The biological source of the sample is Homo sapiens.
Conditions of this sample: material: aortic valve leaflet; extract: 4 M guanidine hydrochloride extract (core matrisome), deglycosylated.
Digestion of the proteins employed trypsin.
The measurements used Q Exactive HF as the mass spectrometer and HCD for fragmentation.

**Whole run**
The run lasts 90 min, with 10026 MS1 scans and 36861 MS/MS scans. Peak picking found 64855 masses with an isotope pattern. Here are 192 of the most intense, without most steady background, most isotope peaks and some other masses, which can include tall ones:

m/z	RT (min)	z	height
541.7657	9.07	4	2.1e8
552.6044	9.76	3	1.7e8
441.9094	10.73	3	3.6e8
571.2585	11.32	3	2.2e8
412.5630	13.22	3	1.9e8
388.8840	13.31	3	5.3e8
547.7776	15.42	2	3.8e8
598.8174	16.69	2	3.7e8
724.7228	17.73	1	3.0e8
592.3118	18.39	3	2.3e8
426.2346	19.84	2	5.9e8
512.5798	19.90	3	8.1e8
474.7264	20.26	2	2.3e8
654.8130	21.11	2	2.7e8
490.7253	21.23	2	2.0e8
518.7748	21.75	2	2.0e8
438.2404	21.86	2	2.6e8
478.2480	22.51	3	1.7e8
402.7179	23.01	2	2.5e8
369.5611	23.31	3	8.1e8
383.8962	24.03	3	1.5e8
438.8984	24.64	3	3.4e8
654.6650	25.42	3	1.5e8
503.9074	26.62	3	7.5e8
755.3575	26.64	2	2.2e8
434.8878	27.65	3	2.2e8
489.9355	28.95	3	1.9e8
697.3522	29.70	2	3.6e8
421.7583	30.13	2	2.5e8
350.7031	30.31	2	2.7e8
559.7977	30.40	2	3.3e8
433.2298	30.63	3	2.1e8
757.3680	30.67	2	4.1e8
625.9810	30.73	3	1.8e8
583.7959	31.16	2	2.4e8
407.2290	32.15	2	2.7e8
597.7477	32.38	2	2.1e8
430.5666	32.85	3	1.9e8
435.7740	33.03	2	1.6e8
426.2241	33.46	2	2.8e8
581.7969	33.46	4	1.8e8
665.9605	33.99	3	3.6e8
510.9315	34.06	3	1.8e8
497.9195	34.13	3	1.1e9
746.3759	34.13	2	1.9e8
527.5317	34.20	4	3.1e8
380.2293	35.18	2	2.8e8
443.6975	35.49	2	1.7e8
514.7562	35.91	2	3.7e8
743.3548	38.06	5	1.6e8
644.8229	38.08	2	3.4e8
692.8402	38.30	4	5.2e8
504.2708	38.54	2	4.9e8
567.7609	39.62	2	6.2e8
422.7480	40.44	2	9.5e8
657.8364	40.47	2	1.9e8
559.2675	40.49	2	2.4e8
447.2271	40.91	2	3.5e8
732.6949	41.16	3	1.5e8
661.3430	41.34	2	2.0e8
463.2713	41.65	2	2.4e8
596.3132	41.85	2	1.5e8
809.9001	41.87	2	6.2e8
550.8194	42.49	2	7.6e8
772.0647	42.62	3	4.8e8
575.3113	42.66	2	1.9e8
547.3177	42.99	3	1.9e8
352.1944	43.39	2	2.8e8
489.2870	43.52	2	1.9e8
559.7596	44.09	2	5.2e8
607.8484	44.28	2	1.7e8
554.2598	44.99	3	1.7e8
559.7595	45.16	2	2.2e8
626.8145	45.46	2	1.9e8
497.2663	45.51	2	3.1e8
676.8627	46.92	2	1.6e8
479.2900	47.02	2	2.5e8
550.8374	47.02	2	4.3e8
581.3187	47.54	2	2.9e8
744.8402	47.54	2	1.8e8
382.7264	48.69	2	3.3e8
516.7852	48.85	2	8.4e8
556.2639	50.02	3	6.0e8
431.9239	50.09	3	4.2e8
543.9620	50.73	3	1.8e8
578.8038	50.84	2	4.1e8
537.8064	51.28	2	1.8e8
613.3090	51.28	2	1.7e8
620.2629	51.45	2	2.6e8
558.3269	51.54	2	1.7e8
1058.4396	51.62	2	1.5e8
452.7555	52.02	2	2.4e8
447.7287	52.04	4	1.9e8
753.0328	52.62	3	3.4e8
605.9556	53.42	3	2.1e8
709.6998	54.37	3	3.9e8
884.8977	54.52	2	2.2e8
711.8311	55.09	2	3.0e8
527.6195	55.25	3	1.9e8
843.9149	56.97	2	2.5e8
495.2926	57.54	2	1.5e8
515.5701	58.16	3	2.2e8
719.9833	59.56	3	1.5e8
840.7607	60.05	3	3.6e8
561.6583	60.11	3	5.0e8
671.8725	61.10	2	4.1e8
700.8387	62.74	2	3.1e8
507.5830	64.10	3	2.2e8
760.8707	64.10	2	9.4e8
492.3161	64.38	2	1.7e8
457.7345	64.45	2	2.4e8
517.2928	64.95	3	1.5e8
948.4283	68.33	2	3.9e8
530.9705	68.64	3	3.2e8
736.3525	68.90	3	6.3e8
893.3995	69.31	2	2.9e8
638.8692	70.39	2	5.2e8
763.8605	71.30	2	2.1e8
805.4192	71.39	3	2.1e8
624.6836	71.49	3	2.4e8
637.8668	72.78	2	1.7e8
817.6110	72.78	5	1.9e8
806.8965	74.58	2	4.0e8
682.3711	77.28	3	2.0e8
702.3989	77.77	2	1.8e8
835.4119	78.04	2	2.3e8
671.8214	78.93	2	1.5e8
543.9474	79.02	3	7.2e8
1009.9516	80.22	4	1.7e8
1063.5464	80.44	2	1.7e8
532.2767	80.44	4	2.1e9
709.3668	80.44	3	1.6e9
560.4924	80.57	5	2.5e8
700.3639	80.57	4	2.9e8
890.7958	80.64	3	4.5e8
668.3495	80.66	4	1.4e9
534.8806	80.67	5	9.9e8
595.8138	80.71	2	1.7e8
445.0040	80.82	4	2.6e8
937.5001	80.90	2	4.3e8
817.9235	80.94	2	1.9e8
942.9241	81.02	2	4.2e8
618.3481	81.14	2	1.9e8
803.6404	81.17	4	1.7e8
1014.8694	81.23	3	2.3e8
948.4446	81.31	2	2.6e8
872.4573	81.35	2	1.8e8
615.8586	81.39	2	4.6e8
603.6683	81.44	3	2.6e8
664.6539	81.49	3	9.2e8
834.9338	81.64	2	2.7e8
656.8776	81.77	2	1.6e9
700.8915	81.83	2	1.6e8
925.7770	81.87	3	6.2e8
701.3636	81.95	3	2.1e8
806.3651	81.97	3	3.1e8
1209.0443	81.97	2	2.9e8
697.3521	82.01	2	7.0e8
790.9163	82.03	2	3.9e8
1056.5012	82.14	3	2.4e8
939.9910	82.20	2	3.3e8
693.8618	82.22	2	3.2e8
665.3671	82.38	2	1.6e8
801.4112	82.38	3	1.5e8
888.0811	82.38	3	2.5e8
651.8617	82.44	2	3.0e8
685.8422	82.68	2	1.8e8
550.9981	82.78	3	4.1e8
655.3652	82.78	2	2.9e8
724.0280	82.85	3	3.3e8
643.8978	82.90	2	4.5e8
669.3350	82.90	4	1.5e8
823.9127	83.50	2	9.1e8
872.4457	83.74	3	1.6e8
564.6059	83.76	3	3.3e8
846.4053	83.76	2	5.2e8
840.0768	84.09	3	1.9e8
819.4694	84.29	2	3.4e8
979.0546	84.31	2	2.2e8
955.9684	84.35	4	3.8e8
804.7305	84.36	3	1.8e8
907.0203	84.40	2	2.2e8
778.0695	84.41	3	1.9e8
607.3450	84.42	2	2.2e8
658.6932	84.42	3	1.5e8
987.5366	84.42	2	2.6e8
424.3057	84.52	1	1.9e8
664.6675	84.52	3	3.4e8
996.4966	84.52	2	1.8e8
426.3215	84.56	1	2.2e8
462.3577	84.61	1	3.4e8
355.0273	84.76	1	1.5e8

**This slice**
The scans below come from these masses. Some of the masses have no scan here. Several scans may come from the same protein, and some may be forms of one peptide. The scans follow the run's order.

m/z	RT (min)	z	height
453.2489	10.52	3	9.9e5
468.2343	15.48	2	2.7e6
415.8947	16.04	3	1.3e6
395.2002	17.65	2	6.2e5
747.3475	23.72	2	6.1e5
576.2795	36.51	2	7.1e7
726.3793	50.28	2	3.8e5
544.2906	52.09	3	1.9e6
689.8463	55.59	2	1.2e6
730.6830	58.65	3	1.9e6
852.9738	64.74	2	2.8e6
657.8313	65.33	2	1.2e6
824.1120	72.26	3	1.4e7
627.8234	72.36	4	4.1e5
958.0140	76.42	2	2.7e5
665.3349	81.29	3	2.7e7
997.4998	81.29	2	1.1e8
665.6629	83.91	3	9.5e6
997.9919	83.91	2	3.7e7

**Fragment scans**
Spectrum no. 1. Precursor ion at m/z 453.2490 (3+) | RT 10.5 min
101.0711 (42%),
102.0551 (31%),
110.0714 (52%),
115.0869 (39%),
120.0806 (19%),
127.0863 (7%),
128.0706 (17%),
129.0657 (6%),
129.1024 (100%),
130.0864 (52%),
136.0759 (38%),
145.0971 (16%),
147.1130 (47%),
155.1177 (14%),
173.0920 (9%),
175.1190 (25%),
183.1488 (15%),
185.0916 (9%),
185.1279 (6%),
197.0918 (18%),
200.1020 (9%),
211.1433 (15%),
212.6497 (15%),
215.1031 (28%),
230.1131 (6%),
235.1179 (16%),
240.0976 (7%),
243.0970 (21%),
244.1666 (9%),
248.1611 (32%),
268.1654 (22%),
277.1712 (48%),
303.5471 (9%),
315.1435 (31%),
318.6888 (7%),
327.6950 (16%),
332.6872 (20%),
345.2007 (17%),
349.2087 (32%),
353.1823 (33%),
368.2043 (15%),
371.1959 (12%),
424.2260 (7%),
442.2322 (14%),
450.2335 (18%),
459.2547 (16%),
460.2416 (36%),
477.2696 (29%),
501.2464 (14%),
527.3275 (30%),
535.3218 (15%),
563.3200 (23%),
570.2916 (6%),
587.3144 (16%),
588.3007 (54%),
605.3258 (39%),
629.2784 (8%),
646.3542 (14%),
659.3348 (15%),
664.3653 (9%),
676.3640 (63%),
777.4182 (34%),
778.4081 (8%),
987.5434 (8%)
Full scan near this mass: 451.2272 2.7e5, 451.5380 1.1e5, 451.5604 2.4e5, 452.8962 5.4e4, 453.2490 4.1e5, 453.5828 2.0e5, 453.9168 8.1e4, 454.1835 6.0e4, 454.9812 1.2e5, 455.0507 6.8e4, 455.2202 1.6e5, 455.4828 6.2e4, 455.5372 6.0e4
Explained peaks: 147.11 y1 +K, 248.16 y2 +T, 349.21 y3 +T, 477.27 y4 +Q, 605.33 y5 +Q, 676.36 y6 +A, 777.42 y7 +T, 987.54 y9 +PL, 243.10 b2 +[Delta:H(2)C(2)]-ES, 371.20 b3 +K, 129.10 y1-H2O, 130.09 y1-NH3, 459.25 y4-H2O, 460.24 y4-NH3, 587.31 y5-H2O, 588.30 y5-NH3, 659.33 y6-NH3, 353.18 b3-H2O, 450.23 b4-H2O, 563.32 b5-H2O, 664.37 b6-H2O, 332.69 b6-H2O++, 368.20 b7-H2O++, 128.07 a1, 215.10 a2, 145.10 internal TA-CO, 173.09 internal TA, 183.15 internal PL-CO, 200.10 internal AQ, 211.14 internal PL, 230.11 internal QT, 101.07 immonium Q, 102.06 immonium E
Candidate: [Delta:H(2)C(2)]-ESKPLTAQQTTK (0.85)

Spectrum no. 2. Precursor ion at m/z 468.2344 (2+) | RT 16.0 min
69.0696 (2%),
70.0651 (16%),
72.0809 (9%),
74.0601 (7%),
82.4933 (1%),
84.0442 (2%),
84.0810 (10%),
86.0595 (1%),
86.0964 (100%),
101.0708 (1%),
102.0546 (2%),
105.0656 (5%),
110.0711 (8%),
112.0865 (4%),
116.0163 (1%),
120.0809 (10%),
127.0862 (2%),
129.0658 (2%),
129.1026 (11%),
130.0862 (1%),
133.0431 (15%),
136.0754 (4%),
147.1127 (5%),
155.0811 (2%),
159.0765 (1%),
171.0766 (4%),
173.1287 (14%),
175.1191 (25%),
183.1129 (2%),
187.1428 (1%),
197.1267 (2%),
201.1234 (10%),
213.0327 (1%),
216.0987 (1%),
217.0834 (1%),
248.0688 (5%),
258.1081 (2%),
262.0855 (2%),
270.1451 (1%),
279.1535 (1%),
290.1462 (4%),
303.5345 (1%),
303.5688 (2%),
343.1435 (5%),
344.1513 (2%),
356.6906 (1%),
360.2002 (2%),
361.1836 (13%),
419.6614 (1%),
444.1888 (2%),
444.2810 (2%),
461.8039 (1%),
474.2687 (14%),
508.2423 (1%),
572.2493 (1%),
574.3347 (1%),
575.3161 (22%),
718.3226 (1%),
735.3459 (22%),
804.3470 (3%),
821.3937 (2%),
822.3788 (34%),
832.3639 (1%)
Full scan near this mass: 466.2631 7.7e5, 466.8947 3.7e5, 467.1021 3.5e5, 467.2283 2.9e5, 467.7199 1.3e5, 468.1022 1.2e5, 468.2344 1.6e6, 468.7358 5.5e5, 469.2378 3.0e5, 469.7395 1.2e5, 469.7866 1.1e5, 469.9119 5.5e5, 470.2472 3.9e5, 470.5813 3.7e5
Explained peaks: 175.12 y1 +R, 290.15 y2 +N[Deamidated], 361.18 y3 +A, 474.27 y4 +I, 575.32 y5 +T, 735.35 y6 +C[Carbamidomethyl], 822.38 y7 +S, 201.12 b2 +IS, 279.15 y5-H2O++, 718.32 y6-NH3, 183.11 b2-H2O, 343.14 b3-H2O, 444.19 b4-H2O, 173.13 a2, 248.07 internal SC[Carbamidomethyl], 262.09 internal C[Carbamidomethyl]T, 74.06 immonium T, 86.10 immonium L/I, 112.09 immonium R-NH3, 133.04 immonium C(cam)
Candidate: ISC[Carbamidomethyl]TIAN[Deamidated]R (0.99)

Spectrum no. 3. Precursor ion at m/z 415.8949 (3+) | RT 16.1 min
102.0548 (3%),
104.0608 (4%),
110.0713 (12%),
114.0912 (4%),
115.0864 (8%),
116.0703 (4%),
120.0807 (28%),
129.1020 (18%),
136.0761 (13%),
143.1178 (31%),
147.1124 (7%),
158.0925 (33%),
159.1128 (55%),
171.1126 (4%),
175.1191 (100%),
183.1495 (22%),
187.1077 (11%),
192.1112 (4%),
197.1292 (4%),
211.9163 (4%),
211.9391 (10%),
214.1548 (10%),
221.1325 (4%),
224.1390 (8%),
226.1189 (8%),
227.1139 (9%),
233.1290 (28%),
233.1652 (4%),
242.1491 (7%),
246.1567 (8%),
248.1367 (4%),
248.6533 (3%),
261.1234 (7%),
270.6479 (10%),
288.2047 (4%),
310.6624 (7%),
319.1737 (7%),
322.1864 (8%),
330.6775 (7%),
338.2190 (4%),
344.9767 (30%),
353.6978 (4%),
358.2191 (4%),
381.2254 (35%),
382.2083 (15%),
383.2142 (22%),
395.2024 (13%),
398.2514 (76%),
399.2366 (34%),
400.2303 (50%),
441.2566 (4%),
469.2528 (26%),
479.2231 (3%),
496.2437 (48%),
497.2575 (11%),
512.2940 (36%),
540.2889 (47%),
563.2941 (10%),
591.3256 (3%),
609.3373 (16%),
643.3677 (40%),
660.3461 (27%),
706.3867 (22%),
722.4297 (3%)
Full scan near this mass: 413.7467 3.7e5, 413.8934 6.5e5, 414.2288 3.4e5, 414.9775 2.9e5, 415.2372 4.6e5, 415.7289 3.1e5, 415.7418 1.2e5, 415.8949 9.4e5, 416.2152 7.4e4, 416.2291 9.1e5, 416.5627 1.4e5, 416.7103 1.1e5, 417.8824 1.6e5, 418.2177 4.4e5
Explained peaks: 175.12 y1 +R, 395.20 y3 +GY, 496.24 y4 +T, 609.34 y5 +I, 706.39 y6 +P, 353.70 y6++, 469.25 b4, 540.29 b5 +A, 270.65 b5++, 319.17 b6++ +P, 158.09 y1-NH3, 479.22 y4-NH3, 591.33 y5-H2O, 227.11 b2-NH3, 310.66 b6-NH3++, 441.26 a4, 512.29 a5, 136.08 immonium Y
Candidate: SRPQAPITGYR (0.99)

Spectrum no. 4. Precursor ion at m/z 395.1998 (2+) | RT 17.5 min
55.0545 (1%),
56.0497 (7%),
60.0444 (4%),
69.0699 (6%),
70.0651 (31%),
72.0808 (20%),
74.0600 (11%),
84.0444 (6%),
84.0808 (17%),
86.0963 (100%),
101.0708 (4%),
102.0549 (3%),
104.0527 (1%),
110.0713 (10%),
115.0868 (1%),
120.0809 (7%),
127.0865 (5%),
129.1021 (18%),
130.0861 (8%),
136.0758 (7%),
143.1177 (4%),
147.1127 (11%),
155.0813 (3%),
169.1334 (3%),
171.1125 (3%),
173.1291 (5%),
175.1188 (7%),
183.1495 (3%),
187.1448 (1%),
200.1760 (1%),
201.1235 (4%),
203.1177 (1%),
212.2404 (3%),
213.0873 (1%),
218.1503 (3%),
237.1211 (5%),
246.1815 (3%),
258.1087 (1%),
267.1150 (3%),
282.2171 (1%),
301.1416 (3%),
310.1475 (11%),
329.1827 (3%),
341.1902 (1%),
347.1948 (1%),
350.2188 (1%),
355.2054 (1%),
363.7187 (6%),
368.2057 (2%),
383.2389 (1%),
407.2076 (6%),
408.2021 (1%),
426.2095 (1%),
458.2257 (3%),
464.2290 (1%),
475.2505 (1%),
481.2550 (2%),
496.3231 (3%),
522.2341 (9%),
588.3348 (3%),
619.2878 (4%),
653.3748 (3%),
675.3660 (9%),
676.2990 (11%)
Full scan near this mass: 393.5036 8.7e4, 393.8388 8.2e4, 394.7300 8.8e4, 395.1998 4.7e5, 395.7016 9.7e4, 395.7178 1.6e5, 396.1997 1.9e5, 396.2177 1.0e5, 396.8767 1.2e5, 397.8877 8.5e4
Explained peaks: 175.12 y1 +R, 407.21 y3 +TM, 522.23 y4 +D, 619.29 y5 +P, 310.15 y5++, 171.11 b2 +IG, 301.14 y5-H2O++, 143.12 a2, 127.09 internal GP-CO, 155.08 internal GP, 213.09 internal PD, 70.07 immonium P, 74.06 immonium T, 86.10 immonium L/I, 104.05 immonium M
Candidate: IGPDTMR (0.65)

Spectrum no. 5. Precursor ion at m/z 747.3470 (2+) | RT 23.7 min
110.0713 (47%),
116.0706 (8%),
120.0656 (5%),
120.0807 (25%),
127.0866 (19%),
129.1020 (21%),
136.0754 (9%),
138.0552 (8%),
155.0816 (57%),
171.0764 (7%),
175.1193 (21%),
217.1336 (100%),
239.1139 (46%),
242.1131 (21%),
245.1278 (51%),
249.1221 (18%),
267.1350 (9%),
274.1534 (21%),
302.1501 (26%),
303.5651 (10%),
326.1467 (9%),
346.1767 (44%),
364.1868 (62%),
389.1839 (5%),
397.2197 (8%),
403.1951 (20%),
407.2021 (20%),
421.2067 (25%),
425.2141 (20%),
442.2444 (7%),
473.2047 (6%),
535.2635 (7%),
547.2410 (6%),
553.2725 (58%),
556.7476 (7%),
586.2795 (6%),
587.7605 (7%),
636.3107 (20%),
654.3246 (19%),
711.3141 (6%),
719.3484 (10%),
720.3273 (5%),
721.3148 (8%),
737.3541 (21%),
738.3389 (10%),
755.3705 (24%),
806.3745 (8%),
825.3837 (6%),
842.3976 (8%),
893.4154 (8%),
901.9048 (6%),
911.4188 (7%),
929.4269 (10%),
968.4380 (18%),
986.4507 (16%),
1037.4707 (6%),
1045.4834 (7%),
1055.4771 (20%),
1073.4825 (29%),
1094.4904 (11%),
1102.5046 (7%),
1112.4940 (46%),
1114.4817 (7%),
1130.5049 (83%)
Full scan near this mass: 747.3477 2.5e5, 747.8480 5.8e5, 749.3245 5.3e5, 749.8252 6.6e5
Explained peaks: 120.07 y1 +T, 267.14 y2 +F, 364.19 y3 +P, 421.21 y4 +G, 239.11 b2 +HT, 326.15 b3 +S, 425.21 b4 +V, 553.27 b5 +Q, 654.32 b6 +T, 755.37 b7 +T, 842.40 b8 +S, 929.43 b9 +S, 986.45 b10 +G, 1073.48 b11 +S, 1130.50 b12 +G, 249.12 y2-H2O, 346.18 y3-H2O, 403.20 y4-H2O, 721.31 y8-H2O, 407.20 b4-H2O, 535.26 b5-H2O, 636.31 b6-H2O, 737.35 b7-H2O, 825.38 b8-NH3, 911.42 b9-H2O, 968.44 b10-H2O, 1055.48 b11-H2O, 1112.49 b12-H2O, 556.75 b12-H2O++, 397.22 a4, 1045.48 a11, 1102.50 a12, 738.34 p-H2O++, 127.09 internal GP-CO, 155.08 internal GP, 217.13 internal PF-CO, 242.11 internal SGP, 245.13 internal PF, 302.15 internal GPF, 389.18 internal SGPF, 110.07 immonium H, 120.08 immonium F
Candidate: HTSVQTTSSGSGPFT (0.99)

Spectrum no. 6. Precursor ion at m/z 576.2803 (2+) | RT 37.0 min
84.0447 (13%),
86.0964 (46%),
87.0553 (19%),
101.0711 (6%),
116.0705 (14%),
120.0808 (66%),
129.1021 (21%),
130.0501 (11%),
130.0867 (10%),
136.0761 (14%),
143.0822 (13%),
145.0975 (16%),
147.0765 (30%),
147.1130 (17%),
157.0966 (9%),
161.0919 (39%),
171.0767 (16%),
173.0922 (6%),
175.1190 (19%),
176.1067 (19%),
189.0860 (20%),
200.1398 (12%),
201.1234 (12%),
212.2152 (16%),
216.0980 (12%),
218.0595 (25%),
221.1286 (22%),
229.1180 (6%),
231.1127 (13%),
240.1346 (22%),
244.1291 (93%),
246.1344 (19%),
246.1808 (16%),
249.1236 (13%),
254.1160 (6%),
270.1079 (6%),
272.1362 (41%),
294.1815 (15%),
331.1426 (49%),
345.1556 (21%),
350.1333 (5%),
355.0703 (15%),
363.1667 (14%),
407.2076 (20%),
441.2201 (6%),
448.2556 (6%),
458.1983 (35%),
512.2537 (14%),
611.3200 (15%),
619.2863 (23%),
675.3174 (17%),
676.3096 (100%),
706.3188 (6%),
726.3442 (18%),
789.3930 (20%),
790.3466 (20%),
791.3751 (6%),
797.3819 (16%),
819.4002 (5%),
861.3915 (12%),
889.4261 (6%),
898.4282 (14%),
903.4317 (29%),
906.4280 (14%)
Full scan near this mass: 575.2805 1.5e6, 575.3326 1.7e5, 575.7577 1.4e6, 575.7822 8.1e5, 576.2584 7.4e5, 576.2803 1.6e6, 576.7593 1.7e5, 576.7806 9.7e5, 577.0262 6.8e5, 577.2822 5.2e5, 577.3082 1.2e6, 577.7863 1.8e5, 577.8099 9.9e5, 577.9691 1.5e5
Explained peaks: 175.12 y1 +R, 407.21 y3 +TM, 619.29 y5 +PD, 676.31 y6 +G, 789.39 y7 +I, 903.43 y8 +N, 249.12 b2 +FT, 363.17 b3 +N, 231.11 b2-H2O, 345.16 b3-H2O, 221.13 a2, 270.11 internal GPD, 86.10 immonium L/I, 87.06 immonium N, 120.08 immonium F
Candidate: FTNIGPDTMR (0.99)
Likely also present: TSTADYAM[Oxidation]FK, charge 2, m/z 575.76; its peaks: 147.11 y1, 189.09 b2, 294.18 y2, 441.22 y3, 512.25 y4, 675.32 y5, 790.35 y6

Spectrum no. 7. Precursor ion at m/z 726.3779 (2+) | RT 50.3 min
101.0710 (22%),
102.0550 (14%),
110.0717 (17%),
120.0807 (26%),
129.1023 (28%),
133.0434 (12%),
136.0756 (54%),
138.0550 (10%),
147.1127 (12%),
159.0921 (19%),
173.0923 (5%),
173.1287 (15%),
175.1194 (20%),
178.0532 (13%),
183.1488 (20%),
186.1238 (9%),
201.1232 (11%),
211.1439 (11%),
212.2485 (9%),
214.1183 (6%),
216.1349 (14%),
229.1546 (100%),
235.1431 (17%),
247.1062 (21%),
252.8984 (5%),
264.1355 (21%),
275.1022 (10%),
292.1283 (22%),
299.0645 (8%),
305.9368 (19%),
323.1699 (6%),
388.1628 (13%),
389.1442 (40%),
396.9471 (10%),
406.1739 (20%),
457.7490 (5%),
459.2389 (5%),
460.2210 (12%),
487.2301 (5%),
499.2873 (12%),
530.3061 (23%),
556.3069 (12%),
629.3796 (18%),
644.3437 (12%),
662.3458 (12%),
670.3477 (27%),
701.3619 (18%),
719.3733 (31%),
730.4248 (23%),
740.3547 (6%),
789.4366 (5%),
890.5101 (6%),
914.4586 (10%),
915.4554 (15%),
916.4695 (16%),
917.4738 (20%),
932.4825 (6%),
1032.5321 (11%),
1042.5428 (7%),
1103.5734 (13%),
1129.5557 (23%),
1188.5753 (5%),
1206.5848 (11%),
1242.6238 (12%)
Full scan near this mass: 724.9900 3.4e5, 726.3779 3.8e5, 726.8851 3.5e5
Explained peaks: 229.15 y2 +PL, 890.51 y8, 662.35 y12++, 292.13 b2 +QY, 406.17 b3 +N, 211.14 y2-H2O, 275.10 b2-NH3, 388.16 b3-H2O, 389.14 b3-NH3, 487.23 b4-H2O, 1042.54 b10-H2O, 1206.58 b11-NH3, 101.07 a1, 264.14 a2, 499.29 internal PSVSK, 136.08 immonium Y
Candidate: QYNVGPSVSKYPL (0.75)

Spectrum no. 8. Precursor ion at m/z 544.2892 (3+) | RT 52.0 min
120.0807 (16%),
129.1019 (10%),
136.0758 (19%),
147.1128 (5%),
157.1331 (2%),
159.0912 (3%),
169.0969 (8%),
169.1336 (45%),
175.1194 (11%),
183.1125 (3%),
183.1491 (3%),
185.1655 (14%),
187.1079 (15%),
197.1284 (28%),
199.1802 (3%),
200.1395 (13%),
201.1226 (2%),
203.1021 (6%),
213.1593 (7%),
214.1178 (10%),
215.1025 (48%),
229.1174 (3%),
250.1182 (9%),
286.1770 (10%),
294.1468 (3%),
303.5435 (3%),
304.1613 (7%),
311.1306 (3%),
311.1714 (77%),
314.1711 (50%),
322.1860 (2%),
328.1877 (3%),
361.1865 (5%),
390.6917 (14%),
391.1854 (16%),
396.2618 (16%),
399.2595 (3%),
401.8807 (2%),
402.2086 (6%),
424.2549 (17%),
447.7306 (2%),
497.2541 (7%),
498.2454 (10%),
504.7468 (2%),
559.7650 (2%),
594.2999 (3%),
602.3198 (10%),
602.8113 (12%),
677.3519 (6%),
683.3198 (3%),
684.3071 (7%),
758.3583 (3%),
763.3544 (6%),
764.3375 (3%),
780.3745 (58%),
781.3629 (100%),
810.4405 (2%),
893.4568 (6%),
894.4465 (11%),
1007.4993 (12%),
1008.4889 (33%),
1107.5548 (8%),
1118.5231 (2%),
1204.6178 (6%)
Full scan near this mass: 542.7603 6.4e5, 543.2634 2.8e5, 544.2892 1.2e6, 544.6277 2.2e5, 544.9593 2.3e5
Explained peaks: 175.12 y1 +R, 304.16 y2 +Q[Deamidated], 361.19 y3 +G, 498.25 y4 +H, 684.31 y6 +GE, 781.36 y7 +P, 391.19 y7++, 894.45 y8 +L, 447.73 y8++, 1008.49 y9 +N, 504.75 y9++, 1107.55 y10 +V, 1204.62 y11 +P, 602.81 y11++, 215.10 b2 +VD, 314.17 b3 +V, 763.35 y7-H2O, 764.34 y7-NH3, 594.30 y11-NH3++, 187.11 a2, 286.18 a3, 169.13 internal PV-CO, 185.17 internal VI-CO, 197.13 internal PV, 213.16 internal VI, 214.12 internal VN, 311.17 internal PVN, 328.19 internal DVI, 424.25 internal IPVN
Candidate: VDVIPVNLPGEHGQ[Deamidated]R (0.99)

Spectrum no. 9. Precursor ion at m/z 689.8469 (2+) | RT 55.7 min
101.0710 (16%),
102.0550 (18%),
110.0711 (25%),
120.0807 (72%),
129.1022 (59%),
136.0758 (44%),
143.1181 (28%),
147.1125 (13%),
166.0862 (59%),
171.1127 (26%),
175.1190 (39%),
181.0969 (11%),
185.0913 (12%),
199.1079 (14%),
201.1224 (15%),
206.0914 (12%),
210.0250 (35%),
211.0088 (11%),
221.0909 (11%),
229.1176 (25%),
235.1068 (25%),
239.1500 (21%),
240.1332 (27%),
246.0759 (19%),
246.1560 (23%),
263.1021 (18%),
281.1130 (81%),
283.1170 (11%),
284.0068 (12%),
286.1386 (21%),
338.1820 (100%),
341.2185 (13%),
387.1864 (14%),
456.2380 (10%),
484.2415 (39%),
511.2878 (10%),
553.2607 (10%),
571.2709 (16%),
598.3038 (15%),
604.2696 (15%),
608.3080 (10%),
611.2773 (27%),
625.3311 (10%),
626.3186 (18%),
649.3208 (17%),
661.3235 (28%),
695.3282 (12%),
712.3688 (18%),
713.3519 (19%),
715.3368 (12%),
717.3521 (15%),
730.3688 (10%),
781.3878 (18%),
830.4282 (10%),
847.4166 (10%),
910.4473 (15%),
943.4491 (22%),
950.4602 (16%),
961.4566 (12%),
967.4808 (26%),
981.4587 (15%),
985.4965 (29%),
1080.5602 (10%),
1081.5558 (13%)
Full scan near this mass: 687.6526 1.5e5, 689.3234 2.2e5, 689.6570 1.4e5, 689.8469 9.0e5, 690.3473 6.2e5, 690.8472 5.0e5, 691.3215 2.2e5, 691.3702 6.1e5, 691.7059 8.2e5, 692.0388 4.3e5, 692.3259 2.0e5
Explained peaks: 166.09 y1 +F, 281.11 y2 +D, 649.32 y6, 730.37 b7, 985.50 b10 +PTG, 263.10 y2-H2O, 239.15 b2-H2O, 240.13 b2-NH3, 511.29 b5-NH3, 625.33 b6-H2O, 626.32 b6-NH3, 712.37 b7-H2O, 713.35 b7-NH3, 967.48 b10-H2O, 484.24 b10-H2O++, 1080.56 b11-H2O, 1081.56 b11-NH3, 598.30 b12-H2O++, 101.07 a1, 286.14 internal GLD, 387.19 internal TGLD, 120.08 immonium F
Candidate: QKTGLDSPTGIDF (0.90)

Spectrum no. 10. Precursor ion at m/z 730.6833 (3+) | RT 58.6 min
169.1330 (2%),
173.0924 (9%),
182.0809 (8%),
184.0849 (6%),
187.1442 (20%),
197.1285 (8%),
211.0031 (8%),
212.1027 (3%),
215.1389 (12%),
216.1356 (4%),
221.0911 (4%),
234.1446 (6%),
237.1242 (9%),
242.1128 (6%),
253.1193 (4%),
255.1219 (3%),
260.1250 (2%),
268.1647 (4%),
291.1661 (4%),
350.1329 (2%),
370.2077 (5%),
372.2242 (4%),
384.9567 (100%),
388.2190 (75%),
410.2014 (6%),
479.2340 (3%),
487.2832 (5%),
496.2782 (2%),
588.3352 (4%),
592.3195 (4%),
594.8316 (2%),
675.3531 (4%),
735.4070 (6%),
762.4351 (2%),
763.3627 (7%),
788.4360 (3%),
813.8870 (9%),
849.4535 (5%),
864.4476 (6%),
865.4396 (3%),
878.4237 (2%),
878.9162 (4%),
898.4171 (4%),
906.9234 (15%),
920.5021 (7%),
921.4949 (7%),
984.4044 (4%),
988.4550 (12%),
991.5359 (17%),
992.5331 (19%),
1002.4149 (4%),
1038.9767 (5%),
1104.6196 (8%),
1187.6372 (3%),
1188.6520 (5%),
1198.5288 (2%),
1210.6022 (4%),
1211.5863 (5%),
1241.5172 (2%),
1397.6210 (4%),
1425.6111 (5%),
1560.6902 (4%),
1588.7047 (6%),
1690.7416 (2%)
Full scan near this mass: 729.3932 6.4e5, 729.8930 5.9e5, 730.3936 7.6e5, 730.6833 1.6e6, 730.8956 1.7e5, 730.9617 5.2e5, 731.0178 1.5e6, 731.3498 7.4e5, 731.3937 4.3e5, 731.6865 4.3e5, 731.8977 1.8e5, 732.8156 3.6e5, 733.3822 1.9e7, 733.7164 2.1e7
Explained peaks: nothing assigned
Candidate: unknown

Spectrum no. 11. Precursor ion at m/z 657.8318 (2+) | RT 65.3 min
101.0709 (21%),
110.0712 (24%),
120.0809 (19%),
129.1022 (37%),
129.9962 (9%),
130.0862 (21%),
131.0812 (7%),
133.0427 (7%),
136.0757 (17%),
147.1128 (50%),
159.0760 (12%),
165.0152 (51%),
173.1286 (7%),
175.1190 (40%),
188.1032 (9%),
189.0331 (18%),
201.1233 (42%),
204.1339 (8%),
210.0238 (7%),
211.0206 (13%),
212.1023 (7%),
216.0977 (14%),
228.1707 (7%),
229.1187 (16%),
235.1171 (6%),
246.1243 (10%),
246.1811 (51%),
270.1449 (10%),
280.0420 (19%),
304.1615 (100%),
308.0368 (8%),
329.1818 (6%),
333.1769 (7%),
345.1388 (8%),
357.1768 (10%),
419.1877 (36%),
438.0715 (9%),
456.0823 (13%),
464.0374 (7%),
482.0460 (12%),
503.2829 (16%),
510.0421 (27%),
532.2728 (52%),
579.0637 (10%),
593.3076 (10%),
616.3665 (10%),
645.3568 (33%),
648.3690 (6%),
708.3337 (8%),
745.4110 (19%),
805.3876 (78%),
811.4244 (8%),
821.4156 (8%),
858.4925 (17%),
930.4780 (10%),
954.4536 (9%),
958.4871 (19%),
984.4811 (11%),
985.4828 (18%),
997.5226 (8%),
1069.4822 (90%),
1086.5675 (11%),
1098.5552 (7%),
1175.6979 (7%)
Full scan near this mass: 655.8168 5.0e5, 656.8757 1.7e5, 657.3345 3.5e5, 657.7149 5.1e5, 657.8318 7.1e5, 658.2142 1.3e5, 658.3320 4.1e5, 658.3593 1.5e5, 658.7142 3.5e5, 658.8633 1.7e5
Explained peaks: 147.11 y1 +K, 246.18 y2 +V, 811.42 y7, 958.49 y8 +F, 229.12 b2 +DL, 357.18 b3 +Q, 954.45 b8, 1069.48 b9 +D, 129.10 y1-H2O, 130.09 y1-NH3, 228.17 y2-H2O, 201.12 a2, 329.18 a3, 101.07 immonium Q, 120.08 immonium F
Candidate: DLQFVEVTDVK and a sodium ion in place of a proton (+21.982 Da), position not fixed by the fragments (0.90)

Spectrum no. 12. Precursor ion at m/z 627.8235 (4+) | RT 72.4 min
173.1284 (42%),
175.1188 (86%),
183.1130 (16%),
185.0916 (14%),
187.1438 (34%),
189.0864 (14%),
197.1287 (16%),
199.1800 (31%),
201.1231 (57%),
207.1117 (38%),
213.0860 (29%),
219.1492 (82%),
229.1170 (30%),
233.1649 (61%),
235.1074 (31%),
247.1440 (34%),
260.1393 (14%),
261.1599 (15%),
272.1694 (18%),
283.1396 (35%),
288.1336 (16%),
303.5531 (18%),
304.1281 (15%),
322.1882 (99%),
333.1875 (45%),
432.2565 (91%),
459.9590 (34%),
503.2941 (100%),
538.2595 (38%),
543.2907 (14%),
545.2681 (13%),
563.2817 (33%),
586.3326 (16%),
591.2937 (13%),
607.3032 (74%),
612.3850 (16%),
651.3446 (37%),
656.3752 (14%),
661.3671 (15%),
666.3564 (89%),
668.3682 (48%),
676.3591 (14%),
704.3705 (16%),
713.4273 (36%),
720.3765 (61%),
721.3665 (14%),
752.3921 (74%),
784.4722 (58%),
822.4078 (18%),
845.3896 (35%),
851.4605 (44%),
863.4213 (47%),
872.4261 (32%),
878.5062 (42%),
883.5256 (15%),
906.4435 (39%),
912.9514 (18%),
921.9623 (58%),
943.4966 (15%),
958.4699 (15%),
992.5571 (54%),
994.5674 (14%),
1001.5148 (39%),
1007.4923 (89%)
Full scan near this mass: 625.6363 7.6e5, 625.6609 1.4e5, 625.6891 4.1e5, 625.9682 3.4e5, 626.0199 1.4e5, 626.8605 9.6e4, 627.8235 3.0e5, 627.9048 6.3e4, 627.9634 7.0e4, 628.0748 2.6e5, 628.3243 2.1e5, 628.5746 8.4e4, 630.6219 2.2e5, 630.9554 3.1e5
Explained peaks: 175.12 y1 +R, 333.19 y3 +TG, 432.26 y4 +V, 503.29 y5 +A, 666.36 y6 +Y, 189.09 b2 +ST, 872.43 b17++, 921.96 b18++ +V, 863.42 b17-H2O++, 912.95 b18-H2O++
Candidate: STATISGLKPGVDYTITVYAVTGR plus a potassium ion in place of a proton (+37.956 Da), site not determined (0.40)

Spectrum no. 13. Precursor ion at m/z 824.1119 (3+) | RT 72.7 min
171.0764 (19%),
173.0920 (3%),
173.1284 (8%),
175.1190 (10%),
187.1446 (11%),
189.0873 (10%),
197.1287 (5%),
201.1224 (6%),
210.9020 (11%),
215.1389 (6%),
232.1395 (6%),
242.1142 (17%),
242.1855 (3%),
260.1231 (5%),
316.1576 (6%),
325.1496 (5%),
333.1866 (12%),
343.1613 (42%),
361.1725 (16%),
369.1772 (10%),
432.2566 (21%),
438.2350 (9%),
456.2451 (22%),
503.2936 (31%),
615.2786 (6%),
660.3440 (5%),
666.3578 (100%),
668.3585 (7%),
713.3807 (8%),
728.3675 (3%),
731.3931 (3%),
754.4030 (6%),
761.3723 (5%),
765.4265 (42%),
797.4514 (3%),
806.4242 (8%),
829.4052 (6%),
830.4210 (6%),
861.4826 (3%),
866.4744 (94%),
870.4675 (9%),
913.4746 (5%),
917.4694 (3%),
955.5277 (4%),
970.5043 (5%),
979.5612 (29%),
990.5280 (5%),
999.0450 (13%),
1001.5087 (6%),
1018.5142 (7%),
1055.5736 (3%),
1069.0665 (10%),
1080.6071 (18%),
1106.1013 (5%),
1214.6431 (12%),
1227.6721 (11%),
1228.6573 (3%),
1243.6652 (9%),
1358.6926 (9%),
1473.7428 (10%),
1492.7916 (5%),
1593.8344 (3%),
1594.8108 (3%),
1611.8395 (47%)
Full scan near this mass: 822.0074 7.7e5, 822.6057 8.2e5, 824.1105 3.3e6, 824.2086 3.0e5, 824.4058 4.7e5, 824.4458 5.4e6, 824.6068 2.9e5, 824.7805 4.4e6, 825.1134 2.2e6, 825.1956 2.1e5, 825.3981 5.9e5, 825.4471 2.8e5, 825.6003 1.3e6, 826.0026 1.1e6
Explained peaks: 175.12 y1 +R, 232.14 y2 +G, 333.19 y3 +T, 432.26 y4 +V, 503.29 y5 +A, 666.36 y6 +Y, 765.43 y7 +V, 866.47 y8 +T, 979.56 y9 +I, 1080.61 y10 +T, 1243.67 y11 +Y, 1358.69 y12 +D, 1611.84 y15 +PGV, 806.42 y15++, 870.47 y16++ +K, 955.53 y18++ +GL, 999.05 y19++ +S, 1055.57 y20++ +I, 1106.10 y21++ +T, 189.09 b2 +ST, 260.12 b3 +A, 361.17 b4 +T, 731.39 b8, 1227.67 b13, 316.16 y3-NH3, 1593.83 y15-H2O, 1594.81 y15-NH3, 990.53 y19-NH3++, 171.08 b2-H2O, 242.11 b3-H2O, 343.16 b4-H2O, 456.25 b5-H2O, 713.38 b8-H2O, 1473.74 b15-H2O, 173.09 internal TA, 173.13 internal IS-CO, 187.14 internal TI-CO, 197.13 internal TI-H2O, 201.12 internal IS, 215.14 internal TI, 242.19 internal LK, 369.18 internal PGVD
Candidate: STATISGLKPGVDYTITVYAVTGR (0.99)

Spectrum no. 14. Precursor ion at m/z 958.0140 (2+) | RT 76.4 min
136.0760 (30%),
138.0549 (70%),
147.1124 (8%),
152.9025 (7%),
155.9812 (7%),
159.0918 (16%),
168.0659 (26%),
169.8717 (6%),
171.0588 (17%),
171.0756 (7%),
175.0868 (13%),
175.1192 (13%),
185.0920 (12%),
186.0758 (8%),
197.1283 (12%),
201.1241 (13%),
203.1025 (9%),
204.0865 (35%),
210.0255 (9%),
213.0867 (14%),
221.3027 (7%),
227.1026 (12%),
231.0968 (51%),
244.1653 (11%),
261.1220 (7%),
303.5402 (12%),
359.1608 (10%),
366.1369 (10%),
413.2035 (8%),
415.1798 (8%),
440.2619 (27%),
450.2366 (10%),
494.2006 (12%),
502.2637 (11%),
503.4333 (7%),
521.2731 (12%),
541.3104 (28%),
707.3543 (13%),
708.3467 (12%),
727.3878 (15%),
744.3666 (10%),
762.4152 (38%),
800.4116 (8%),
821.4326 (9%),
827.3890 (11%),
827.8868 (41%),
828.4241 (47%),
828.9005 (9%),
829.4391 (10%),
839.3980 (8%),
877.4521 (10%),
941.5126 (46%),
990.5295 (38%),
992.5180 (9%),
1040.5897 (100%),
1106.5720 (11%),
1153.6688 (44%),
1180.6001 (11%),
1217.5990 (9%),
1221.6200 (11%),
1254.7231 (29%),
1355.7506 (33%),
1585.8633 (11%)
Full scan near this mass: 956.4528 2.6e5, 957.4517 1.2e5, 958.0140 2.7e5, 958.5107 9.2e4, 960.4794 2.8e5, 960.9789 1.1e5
Explained peaks: 175.12 y1 +R, 440.26 y4 +PAP, 541.31 y5 +T, 727.39 y6 +W, 828.42 y7 +T, 941.51 y8 +I, 1040.59 y9 +V, 1153.67 y10 +I, 1254.72 y11 +T, 1355.75 y12 +T, 1585.86 y14 +TE, 231.10 b2 +TE, 213.09 b2-H2O, 413.20 b4-H2O, 203.10 a2, 201.12 internal VT, 502.26 internal ITWT, 159.09 immonium W
Candidate: TEVTETTIVITWTPAPR (0.99)

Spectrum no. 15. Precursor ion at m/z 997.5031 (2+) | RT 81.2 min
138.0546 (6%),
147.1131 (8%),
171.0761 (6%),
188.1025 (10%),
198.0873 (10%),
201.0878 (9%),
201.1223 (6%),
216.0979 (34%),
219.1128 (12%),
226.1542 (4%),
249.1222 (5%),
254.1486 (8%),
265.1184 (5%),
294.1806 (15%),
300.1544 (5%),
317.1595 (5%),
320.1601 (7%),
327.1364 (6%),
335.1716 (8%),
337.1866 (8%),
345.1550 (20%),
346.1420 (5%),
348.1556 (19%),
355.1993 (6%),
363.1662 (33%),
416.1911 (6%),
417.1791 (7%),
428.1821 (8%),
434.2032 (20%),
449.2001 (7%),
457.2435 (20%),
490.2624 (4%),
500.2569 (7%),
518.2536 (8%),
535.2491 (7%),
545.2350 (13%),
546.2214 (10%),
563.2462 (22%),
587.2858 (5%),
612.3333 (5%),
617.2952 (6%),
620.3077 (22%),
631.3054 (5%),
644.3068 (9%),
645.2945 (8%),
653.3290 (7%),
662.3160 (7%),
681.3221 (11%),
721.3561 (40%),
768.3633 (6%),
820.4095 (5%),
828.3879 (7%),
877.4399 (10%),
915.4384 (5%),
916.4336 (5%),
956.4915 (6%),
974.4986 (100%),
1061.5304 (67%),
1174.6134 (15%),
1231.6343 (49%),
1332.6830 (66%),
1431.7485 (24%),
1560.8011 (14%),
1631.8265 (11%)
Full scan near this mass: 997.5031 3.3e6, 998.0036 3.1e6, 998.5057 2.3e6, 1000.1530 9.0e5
Explained peaks: 147.11 y1 +K, 294.18 y2 +F, 457.24 y3 +Y, 620.31 y4 +Y, 721.36 y5 +T, 877.44 y7 +GV, 974.50 y8 +P, 1061.53 y9 +S, 1174.61 y10 +L, 1231.63 y11 +G, 1332.68 y12 +T, 1431.75 y13 +V, 1560.80 y14 +E, 1631.83 y15 +A, 216.10 b2 +NT, 363.17 b3 +F, 434.20 b4 +A, 563.25 b5 +E, 662.32 b6 +V, 956.49 y8-H2O, 198.09 b2-H2O, 345.16 b3-H2O, 346.14 b3-NH3, 416.19 b4-H2O, 417.18 b4-NH3, 545.24 b5-H2O, 546.22 b5-NH3, 644.31 b6-H2O, 916.43 b9-NH3, 188.10 a2, 335.17 a3, 535.25 a5, 201.09 internal AE, 201.12 internal VT, 219.11 internal FA, 249.12 internal TF, 254.15 internal PGV, 265.12 internal TY, 300.15 internal AEV, 320.16 internal TFA, 327.14 internal YY, 348.16 internal FAE, 355.20 internal GLSP, 428.18 internal TYY, 449.20 internal TFAE, 681.32 internal PGVTYY
Candidate: NTFAEVTGLSPGVTYYFK (0.99)

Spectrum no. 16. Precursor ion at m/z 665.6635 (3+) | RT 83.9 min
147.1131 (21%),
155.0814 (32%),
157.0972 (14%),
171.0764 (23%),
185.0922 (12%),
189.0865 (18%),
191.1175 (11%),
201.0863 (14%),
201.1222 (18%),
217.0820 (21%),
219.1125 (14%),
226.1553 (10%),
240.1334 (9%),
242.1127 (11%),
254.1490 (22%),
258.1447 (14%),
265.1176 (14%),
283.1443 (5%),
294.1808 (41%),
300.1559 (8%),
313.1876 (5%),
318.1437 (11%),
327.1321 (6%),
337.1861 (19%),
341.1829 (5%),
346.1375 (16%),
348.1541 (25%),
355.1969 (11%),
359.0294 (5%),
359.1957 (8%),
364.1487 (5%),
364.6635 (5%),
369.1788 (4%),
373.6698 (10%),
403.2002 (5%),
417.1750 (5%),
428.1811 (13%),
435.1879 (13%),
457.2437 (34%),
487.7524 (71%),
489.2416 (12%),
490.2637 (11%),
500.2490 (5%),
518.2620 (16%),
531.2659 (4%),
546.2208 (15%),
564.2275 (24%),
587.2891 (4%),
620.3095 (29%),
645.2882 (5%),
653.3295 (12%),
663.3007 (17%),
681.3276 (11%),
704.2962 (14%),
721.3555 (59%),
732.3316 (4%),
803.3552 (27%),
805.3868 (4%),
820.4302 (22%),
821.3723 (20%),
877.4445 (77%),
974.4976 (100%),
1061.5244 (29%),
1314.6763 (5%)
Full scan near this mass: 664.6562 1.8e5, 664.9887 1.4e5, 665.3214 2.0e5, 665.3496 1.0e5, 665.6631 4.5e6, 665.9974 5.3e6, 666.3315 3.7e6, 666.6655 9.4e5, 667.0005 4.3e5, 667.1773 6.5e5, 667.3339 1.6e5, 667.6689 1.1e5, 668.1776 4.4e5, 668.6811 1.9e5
Relative to scan 15, this peptide measures about 0.98 Da heavier. Shared peaks include scan 15's y1, y2, y3, y4, y5, y7, y8 and y9. Moved by the same mass: scan 15's b2 to 217.08, b3 to 364.15, b4 to 435.19, b5 to 564.23, b6 to 663.30.
Explained peaks: 147.11 y1 +K, 294.18 y2 +F, 457.24 y3 +Y, 620.31 y4 +Y, 721.36 y5 +T, 820.43 y6 +V, 877.44 y7 +G, 974.50 y8 +P, 487.75 y8++, 1061.52 y9 +S, 531.27 y9++, 217.08 b2 +N[Deamidated]T, 364.15 b3 +F, 435.19 b4 +A, 564.23 b5 +E, 663.30 b6 +V, 821.37 b8 +TG, 1314.68 y12-H2O, 346.14 b3-H2O, 417.18 b4-H2O, 546.22 b5-H2O, 645.29 b6-H2O, 803.36 b8-H2O, 189.09 a2, 155.08 internal PG, 157.10 internal GV, 185.09 internal SP, 191.12 internal FA-CO, 201.09 internal AE, 201.12 internal VT, 219.11 internal FA, 240.13 internal VTG-H2O, 242.11 internal SPG, 254.15 internal PGV, 258.14 internal VTG, 265.12 internal TY, 300.16 internal AEV, 327.13 internal YY, 341.18 internal SPGV, 348.15 internal FAE, 355.20 internal GLSP, 428.18 internal TYY, 518.26 internal PGVTY, 681.33 internal PGVTYY
Candidate: N[Deamidated]TFAEVTGLSPGVTYYFK (0.99)

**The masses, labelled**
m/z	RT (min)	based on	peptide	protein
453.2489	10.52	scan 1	[Delta:H(2)C(2)]-ESKPLTAQQTTK	FN1
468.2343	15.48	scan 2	ISC[Carbamidomethyl]TIAN[Deamidated]R	FN1
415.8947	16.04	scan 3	SRPQAPITGYR	FN1
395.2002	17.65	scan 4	IGPDTMR (uncertain)	FN1, if the peptide is right
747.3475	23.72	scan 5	HTSVQTTSSGSGPFT	FN1
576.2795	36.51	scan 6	FTNIGPDTMR	FN1
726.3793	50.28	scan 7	QYNVGPSVSKYPL (uncertain)	FN1, if the peptide is right
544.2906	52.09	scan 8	VDVIPVNLPGEHGQ[Deamidated]R	FN1
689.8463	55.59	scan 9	QKTGLDSPTGIDF	FN1
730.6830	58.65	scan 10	unknown	-
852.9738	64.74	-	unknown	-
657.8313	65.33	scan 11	DLQFVEVTDVK with a sodium ion in place of a proton (+21.982 Da) (unlocalised)	FN1
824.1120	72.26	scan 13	STATISGLKPGVDYTITVYAVTGR	FN1
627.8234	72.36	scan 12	STATISGLKPGVDYTITVYAVTGR + a potassium ion in place of a proton (+37.956 Da) (site open) (only a guess)	FN1, if the peptide is right
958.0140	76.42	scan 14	TEVTETTIVITWTPAPR	FN1
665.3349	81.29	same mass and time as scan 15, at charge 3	NTFAEVTGLSPGVTYYFK	FN1
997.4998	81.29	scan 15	NTFAEVTGLSPGVTYYFK	FN1
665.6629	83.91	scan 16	N[Deamidated]TFAEVTGLSPGVTYYFK	FN1
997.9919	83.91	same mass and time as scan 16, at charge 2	N[Deamidated]TFAEVTGLSPGVTYYFK	FN1

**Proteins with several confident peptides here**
- Scans 1, 2, 3, 5, 6, 8, 9, 11, 13, 14, 15 and 16: 11 peptides of Fibronectin (FN1, P02751). These scans cover residues 133-140, 273-287, 832-842, 912-922, 939-953, 959-976, 985-996, 1096-1112, 1366-1375, 1445-1457 and 1592-1615 of its 2477 residues. Scans 4, 7 and 12 may belong here too.